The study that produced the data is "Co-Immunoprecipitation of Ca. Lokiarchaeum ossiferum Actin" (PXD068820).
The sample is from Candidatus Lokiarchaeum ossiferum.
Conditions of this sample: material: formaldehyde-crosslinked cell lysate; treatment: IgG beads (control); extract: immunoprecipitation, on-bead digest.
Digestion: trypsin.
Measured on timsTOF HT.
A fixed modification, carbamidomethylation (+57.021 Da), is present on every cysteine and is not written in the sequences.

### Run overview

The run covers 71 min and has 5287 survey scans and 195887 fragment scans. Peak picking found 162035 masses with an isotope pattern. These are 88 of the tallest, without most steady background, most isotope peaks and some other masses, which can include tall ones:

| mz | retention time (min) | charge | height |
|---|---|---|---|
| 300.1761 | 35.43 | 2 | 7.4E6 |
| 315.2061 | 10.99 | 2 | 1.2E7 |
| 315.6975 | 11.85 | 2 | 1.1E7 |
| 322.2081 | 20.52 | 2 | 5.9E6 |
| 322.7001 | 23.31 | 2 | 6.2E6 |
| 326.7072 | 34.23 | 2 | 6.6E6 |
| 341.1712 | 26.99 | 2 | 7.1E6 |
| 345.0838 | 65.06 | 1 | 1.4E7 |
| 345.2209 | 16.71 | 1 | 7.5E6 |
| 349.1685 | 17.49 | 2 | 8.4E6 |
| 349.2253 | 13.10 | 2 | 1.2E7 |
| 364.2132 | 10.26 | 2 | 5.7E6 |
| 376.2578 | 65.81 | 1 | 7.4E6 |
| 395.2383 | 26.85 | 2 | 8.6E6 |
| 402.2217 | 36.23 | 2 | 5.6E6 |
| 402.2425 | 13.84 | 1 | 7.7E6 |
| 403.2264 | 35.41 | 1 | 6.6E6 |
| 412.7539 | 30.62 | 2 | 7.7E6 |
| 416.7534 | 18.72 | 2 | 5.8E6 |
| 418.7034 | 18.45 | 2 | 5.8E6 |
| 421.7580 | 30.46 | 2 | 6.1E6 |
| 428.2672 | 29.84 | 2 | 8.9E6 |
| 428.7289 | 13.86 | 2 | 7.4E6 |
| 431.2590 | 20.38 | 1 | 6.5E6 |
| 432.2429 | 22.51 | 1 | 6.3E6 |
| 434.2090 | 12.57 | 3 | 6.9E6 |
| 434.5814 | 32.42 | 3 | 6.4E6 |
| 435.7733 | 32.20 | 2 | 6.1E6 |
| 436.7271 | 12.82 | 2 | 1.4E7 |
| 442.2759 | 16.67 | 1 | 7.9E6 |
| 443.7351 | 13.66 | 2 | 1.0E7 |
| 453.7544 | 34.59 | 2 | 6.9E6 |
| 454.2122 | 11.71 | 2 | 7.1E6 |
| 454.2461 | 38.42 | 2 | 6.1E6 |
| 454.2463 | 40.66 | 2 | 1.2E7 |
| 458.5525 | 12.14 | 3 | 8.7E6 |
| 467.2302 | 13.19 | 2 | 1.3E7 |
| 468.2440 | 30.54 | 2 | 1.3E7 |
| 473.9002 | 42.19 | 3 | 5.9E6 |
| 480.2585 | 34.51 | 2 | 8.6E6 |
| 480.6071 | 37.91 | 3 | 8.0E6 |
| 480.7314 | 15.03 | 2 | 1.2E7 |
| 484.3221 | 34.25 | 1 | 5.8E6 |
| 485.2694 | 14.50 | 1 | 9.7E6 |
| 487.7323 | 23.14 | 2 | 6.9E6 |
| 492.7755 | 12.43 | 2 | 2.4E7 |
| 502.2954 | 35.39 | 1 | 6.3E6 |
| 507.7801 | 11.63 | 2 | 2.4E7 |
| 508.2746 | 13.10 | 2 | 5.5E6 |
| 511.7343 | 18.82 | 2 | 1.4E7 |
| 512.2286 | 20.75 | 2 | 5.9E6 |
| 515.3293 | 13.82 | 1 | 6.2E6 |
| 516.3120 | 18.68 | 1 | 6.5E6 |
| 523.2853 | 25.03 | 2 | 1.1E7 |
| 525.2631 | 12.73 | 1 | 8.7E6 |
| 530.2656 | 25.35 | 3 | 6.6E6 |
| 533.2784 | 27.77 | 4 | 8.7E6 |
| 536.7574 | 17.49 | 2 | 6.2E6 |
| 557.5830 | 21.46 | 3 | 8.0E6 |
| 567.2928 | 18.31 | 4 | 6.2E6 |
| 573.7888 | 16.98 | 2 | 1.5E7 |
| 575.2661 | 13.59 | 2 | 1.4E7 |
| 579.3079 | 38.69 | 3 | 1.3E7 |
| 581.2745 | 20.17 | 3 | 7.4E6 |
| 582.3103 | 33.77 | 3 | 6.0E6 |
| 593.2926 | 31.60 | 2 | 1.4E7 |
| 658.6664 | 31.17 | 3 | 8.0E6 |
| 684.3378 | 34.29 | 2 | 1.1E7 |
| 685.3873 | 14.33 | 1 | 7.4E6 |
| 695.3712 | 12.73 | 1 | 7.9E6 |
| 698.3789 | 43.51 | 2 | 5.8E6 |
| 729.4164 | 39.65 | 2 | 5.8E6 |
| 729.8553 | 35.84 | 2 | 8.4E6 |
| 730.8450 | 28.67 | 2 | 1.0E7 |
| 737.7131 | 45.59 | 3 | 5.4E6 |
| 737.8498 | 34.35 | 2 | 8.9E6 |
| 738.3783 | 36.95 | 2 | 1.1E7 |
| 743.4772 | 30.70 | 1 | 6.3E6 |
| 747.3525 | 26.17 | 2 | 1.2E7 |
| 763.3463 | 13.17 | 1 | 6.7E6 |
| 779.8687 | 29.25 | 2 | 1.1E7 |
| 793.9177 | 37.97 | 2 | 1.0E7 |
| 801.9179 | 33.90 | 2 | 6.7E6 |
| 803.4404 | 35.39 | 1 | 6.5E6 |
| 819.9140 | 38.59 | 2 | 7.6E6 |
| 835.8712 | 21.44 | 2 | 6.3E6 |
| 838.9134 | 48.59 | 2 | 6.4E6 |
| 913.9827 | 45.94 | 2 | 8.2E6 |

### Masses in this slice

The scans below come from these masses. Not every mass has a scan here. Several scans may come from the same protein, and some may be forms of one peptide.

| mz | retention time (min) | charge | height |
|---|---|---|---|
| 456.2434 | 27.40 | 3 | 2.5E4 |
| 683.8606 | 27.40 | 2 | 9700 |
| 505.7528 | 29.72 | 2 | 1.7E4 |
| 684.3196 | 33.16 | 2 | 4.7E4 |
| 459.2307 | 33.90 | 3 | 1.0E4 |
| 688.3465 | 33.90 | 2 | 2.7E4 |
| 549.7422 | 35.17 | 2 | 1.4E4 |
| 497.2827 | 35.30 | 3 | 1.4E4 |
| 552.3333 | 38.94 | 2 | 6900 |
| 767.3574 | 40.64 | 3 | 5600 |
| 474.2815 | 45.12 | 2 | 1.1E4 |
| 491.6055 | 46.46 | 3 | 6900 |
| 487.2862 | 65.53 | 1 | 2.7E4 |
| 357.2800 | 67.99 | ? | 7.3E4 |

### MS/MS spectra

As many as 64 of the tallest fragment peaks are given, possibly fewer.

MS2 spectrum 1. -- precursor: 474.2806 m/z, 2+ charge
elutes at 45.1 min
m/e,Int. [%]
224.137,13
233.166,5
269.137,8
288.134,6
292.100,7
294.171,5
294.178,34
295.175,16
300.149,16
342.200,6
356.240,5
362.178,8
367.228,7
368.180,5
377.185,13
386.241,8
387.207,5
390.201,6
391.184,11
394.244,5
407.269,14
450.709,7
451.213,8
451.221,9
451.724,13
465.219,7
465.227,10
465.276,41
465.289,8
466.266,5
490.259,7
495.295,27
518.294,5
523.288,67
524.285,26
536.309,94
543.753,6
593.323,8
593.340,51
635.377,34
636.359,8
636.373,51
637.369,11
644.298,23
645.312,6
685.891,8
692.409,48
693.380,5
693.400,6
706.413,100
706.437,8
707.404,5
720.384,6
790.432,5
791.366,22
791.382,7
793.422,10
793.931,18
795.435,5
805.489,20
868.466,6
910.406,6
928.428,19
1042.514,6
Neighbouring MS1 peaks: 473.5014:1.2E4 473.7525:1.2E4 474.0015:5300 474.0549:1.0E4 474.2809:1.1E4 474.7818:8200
Fragment ions:
294.178: y2+
407.269: y3+
536.309: y4+
635.377: y5+
706.413: y6+
518.294: y4-H2O+
224.137: b2-H2O+
295.175: b3-H2O+
394.244: b4-H2O+
523.288: b5-H2O+
636.373: b6-H2O+
465.276: precursor-H2O++
342.200: VEI internal
390.201: EIF internal
Top candidate: QLAVEIFK
Chance of being right: 0.99
Other candidates: none in contention
Source protein: GTP-binding protein (NEF87_002033, A0ABY6HQG9)

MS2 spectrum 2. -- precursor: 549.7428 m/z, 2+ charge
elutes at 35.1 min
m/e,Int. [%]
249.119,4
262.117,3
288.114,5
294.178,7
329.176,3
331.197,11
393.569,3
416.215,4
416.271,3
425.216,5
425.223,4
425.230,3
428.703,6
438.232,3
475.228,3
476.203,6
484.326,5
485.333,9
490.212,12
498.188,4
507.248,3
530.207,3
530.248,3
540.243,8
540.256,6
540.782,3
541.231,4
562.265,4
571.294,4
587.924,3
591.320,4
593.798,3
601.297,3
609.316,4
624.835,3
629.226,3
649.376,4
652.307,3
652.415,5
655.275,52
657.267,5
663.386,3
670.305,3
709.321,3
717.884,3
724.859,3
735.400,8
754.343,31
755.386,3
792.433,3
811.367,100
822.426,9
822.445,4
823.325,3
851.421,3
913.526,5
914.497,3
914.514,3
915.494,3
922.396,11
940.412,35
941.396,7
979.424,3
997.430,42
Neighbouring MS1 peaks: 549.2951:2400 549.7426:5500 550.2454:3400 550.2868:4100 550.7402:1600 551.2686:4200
Fragment ions:
294.178: y2+
425.223: y3+
540.243: y4+
655.275: y5+
754.343: y6+
811.367: y7+
940.412: y8+
997.430: y9+
288.114: b3+
922.396: y8-H2O+
979.424: y9-H2O+
490.212: y9-H2O++
541.231: precursor-NH3++
Top candidate: TGEGVDDMFK
Chance of being right: 0.99
Other candidates: none in contention
Source protein: GTP-binding protein (NEF87_002033, A0ABY6HQG9)

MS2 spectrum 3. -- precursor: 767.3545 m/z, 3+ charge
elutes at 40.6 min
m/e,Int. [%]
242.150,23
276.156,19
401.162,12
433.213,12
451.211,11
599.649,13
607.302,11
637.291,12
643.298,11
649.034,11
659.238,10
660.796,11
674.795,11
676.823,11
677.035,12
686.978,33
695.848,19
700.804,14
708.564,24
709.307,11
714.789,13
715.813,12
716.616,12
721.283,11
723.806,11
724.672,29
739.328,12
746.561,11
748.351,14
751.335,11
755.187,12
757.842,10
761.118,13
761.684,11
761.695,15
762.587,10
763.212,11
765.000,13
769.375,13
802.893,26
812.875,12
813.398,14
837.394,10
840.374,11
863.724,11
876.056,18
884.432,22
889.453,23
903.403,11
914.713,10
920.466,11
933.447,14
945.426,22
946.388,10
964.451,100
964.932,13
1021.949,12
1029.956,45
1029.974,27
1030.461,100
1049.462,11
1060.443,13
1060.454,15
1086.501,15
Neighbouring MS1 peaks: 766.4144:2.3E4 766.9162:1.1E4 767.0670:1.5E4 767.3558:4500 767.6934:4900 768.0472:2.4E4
Fragment ions:
276.156: y2+
889.453: y7+
695.848: y11++
802.893: y13++
884.432: y14++
964.451: y15++
1029.956: y16++
686.978: y16+++
1086.501: y17++
724.672: y17+++
748.351: y18+++
242.150: b3+
761.684: precursor-NH3+++
1030.461: y16++ 13C
Top candidate: GALMCYDVHNHLSFEHLEK
Chance of being right: 0.90
Other candidates: none in contention
Source protein: GTP-binding protein (NEF87_002033, A0ABY6HQG9)

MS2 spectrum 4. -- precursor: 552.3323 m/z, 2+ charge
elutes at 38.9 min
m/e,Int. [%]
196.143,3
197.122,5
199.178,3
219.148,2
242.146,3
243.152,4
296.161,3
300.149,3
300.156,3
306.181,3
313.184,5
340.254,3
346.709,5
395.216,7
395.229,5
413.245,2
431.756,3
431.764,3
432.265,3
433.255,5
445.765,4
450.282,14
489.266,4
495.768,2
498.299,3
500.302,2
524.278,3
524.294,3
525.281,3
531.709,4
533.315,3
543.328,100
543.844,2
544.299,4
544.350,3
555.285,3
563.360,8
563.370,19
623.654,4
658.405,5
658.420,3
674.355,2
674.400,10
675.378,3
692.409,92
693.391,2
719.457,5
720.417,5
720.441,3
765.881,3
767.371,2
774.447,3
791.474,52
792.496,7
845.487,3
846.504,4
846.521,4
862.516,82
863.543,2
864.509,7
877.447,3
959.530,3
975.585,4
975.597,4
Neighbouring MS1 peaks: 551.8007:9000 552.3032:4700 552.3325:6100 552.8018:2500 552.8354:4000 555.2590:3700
Against scan 1, this peptide measures about 156.10 Da heavier. Shifted by that mass: that scan's y2+ to 450.282 (y3+ here), y3+ to 563.370 (y4+ here), y4+ to 692.409 (y5+ here), y5+ to 791.474 (y6+ here), y6+ to 862.516 (y7+ here).
Fragment ions:
450.282: y3+
563.370: y4+
692.409: y5+
346.709: y5++
791.474: y6+
862.516: y7+
431.764: y7++
975.597: y8+
242.146: b2+
313.184: b3+
433.255: y3-NH3+
674.400: y5-H2O+
675.378: y5-NH3+
774.447: y6-NH3+
845.487: y7-NH3+
296.161: b3-NH3+
395.229: b4-NH3+
524.278: b5-NH3+
543.328: precursor-H2O++
300.156: AVE internal
Top candidate: QLAVEIFKR
Chance of being right: 0.99
Other candidates: none in contention
Source protein: GTP-binding protein (NEF87_002033, A0ABY6HQG9)

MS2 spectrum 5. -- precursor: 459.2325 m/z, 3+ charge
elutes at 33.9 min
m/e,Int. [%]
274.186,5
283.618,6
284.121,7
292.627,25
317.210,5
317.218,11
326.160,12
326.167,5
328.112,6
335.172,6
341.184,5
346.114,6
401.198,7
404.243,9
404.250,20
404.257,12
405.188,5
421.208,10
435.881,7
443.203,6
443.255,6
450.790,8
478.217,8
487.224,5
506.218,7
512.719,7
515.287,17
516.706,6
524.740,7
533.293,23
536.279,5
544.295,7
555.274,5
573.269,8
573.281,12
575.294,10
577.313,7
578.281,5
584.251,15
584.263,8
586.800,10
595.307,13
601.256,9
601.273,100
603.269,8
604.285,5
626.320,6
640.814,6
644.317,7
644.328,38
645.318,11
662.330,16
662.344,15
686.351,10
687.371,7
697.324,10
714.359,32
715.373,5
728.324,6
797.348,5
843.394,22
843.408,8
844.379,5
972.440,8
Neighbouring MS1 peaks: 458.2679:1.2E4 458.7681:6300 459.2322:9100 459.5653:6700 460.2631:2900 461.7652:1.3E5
Fragment ions:
317.218: y3+
404.250: y4+
533.293: y5+
662.330: y6+
595.307: y10++
601.273: b4+
714.359: b5+
843.394: b6+
972.440: b7+
515.287: y5-H2O+
644.328: y6-H2O+
326.160: b2-NH3+
584.251: b4-NH3+
292.627: b4-NH3++
697.324: b5-NH3+
573.281: a4+
Top candidate: WREELEESLGK
Chance of being right: 0.99
Other candidates: none in contention
Source protein: GTP-binding protein (NEF87_002033, A0ABY6HQG9)

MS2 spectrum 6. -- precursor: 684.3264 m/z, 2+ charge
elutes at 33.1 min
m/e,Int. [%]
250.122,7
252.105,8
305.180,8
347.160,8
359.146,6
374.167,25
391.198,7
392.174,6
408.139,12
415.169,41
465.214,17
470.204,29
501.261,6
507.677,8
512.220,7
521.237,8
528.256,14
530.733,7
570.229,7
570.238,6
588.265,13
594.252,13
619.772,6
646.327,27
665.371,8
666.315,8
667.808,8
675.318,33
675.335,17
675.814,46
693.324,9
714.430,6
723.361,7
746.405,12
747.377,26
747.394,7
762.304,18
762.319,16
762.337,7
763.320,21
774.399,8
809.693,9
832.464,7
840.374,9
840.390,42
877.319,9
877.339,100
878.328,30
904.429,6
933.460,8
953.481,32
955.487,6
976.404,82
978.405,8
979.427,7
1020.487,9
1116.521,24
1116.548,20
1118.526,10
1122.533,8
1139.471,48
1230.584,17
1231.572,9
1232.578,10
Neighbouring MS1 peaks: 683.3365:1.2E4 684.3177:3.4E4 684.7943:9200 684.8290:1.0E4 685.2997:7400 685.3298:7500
Fragment ions:
305.180: y3+
465.214: y4+
594.252: y5+
693.324: y6+
347.160: y6++
840.390: y7+
953.481: y8+
1116.548: y9+
1230.584: y10+
252.105: b2+
415.169: b3+
528.256: b4+
675.318: b5+
774.399: b6+
675.814: precursor-NH3++
391.198: NYL internal
Top candidate: HNYLFVECSAK
Chance of being right: 0.99
Other candidates: none in contention
Source protein: GTP-binding protein (NEF87_002033, A0ABY6HQG9)
Probably co-isolated: EVYVDYEYCK, 2+, precursor 684.30. Ions: y3+ 470.204, y6+ 877.339, y7+ 976.404, y8+ 1139.471

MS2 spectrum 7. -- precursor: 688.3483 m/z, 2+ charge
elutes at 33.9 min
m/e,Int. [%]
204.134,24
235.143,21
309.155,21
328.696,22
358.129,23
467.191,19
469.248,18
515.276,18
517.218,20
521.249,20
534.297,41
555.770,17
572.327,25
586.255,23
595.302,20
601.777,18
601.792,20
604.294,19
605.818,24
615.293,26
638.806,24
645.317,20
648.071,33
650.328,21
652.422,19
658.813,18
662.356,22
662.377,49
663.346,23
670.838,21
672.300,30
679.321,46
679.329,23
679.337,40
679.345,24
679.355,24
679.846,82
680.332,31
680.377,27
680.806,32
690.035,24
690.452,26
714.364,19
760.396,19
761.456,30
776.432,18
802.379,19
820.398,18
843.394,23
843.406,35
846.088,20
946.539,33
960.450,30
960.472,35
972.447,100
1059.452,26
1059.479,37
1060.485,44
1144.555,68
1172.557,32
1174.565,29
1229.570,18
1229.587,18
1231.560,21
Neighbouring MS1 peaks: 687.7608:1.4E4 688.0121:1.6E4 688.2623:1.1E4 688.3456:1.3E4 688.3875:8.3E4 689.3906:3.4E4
The same neutral mass as scan 5, in a different charge state and at about the same time. The peaks in common include that scan's b5+, b6+, b7+ and y10++.
Fragment ions:
204.134: y2+
595.302: y10++
714.364: b5+
843.394: b6+
972.447: b7+
1059.479: b8+
1172.557: b9+
1229.587: b10+
615.293: b10++
515.276: y5-H2O+
645.317: y6-NH3+
1144.555: a9+
679.345: precursor-H2O++
679.846: precursor-NH3++
1060.485: b8+ 13C
Top candidate: WREELEESLGK
Chance of being right: 0.99
Other candidates: none in contention
Source protein: GTP-binding protein (NEF87_002033, A0ABY6HQG9)

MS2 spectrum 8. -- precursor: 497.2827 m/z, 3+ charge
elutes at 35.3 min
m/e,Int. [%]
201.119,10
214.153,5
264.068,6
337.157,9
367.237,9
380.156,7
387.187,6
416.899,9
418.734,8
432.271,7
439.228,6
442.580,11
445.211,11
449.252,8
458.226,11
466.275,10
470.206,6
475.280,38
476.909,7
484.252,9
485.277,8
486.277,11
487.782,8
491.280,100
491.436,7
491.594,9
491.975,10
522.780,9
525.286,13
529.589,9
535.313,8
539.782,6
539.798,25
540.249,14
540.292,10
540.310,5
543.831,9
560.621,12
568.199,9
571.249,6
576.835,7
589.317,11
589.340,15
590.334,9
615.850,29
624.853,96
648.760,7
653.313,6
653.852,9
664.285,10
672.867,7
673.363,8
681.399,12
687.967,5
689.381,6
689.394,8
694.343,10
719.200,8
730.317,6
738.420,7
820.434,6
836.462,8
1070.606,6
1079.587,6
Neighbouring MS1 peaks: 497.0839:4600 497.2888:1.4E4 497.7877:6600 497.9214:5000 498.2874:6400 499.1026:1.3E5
Against scan 4, this peptide measures about 386.18 Da heavier. Moved by the same mass, divided by the ion's charge: that scan's y3+ to 836.462 (y6+ here), y5++ to 539.798 (y8++ here), y7++ to 624.853 (y10++ here).
Fragment ions:
689.394: y5+
836.462: y6+
418.734: y6++
475.280: y7++
539.798: y8++
589.340: y9++
624.853: y10++
681.399: y11++
387.187: y3-H2O+
466.275: y7-H2O++
615.850: y10-H2O++
214.153: a2+
491.280: precursor-H2O+++
432.271: FKR internal
Top candidate: QLAVEIFKREEK
Chance of being right: 0.99
Other candidates: none in contention
Source protein: GTP-binding protein (NEF87_002033, A0ABY6HQG9)

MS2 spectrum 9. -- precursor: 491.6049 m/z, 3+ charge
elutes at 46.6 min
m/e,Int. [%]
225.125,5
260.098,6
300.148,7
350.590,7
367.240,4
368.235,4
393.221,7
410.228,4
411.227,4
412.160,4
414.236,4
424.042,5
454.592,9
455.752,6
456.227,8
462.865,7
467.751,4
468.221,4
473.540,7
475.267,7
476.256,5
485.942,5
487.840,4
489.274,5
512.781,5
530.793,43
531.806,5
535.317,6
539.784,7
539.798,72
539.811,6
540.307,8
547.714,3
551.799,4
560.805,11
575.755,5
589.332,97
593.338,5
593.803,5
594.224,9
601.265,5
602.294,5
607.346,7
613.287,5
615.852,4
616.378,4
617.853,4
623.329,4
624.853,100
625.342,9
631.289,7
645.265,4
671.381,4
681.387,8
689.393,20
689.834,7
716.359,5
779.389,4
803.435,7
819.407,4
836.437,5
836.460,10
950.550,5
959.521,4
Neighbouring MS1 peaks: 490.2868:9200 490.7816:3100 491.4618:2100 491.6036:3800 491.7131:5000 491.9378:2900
Against scan 8, the neutral mass is about 17.03 Da lighter. Recurring here: that scan's y5+, y6+, y8++, y9++, y10++ and y11++.
Fragment ions:
689.393: y5+
836.460: y6+
539.798: y8++
589.332: y9++
393.221: y9+++
624.853: y10++
681.387: y11++
225.125: b2+
671.381: y5-H2O+
530.793: y8-H2O++
615.852: y10-H2O++
Top candidate: (-17.03)-QLAVEIFKREEK
Chance of being right: 0.95
Other candidates: none in contention
Source protein: GTP-binding protein (NEF87_002033, A0ABY6HQG9)

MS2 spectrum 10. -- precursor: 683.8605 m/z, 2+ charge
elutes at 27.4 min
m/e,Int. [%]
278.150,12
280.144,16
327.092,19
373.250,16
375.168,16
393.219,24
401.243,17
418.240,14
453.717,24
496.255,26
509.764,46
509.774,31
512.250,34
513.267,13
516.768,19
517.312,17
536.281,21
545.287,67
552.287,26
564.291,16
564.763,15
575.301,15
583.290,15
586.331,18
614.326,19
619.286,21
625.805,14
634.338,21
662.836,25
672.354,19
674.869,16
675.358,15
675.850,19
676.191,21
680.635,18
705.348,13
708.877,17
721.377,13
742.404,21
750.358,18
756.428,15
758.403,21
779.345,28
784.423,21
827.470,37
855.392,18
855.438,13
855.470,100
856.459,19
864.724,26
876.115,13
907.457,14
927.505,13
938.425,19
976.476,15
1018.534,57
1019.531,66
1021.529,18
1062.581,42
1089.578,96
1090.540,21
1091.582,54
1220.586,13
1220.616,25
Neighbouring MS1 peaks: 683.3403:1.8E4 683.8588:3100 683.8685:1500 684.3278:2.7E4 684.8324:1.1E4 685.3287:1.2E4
Fragment ions:
278.150: y2+
512.250: y4+
583.290: y5+
634.338: y11++
614.326: b5+
784.423: b7+
855.470: b8+
1018.534: b9+
509.774: b9++
1089.578: b10+
545.287: b10++
1220.616: b11+
625.805: y11-NH3++
536.281: b10-H2O++
586.331: a5+
827.470: a8+
674.869: precursor-H2O++
675.358: precursor-NH3++
1019.531: b9+ 13C
Top candidate: VTRQEGLAYAMK
Chance of being right: 0.99
Other candidates: none in contention
Source protein: GTP-binding protein (NEF87_002033, A0ABY6HQG9)

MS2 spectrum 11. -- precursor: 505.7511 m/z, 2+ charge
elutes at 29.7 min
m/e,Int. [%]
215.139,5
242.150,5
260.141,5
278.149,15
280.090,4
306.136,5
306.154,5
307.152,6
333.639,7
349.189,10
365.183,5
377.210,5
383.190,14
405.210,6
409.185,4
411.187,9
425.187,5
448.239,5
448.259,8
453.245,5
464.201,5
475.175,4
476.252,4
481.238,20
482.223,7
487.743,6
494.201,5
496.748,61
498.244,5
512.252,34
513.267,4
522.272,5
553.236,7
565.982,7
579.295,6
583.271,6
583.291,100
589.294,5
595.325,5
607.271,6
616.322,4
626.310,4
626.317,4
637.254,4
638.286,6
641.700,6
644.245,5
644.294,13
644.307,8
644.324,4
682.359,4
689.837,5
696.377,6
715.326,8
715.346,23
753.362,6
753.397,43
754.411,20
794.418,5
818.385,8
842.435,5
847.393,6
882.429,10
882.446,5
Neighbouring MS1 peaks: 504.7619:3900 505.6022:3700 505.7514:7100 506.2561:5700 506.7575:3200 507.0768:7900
Relative to scan 10, the neutral mass is about 356.22 Da lighter. The peaks in common include that scan's y2+, y4+ and y5+.
Fragment ions:
278.149: y2+
349.189: y3+
512.252: y4+
583.291: y5+
696.377: y6+
753.397: y7+
882.446: y8+
260.141: y2-H2O+
411.187: b4-NH3+
481.238: b5-H2O+
482.223: b5-NH3+
644.307: b6-H2O+
715.346: b7-H2O+
496.748: precursor-H2O++
242.150: GLA internal
405.210: GLAY internal
Top candidate: QEGLAYAMK
Chance of being right: 0.99
Other candidates: none in contention
Source protein: GTP-binding protein (NEF87_002033, A0ABY6HQG9)

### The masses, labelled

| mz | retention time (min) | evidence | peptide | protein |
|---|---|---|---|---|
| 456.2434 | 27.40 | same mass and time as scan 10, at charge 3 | VTRQEGLAYAMK | GTP-binding protein (A0ABY6HQG9) |
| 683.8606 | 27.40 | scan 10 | VTRQEGLAYAMK | GTP-binding protein (A0ABY6HQG9) |
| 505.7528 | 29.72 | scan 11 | QEGLAYAMK | GTP-binding protein (A0ABY6HQG9) |
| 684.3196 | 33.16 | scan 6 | HNYLFVECSAK | GTP-binding protein (A0ABY6HQG9) |
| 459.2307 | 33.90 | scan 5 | WREELEESLGK | GTP-binding protein (A0ABY6HQG9) |
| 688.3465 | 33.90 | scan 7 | WREELEESLGK | GTP-binding protein (A0ABY6HQG9) |
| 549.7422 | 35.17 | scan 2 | TGEGVDDMFK | GTP-binding protein (A0ABY6HQG9) |
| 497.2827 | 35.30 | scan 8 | QLAVEIFKREEK | GTP-binding protein (A0ABY6HQG9) |
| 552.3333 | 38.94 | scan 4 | QLAVEIFKR | GTP-binding protein (A0ABY6HQG9) |
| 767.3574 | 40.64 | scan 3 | GALMCYDVHNHLSFEHLEK | GTP-binding protein (A0ABY6HQG9) |
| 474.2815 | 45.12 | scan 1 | QLAVEIFK | GTP-binding protein (A0ABY6HQG9) |
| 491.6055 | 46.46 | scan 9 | (-17.03)-QLAVEIFKREEK | GTP-binding protein (A0ABY6HQG9) |
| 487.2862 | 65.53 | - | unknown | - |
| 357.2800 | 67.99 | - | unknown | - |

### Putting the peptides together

- Scans 1, 2, 3, 4, 5, 6, 7, 8, 9, 10 and 11: 9 peptides of GTP-binding protein (NEF87_002033, A0ABY6HQG9). These scans cover residues 226-255 and 271-315 of its 317 residues.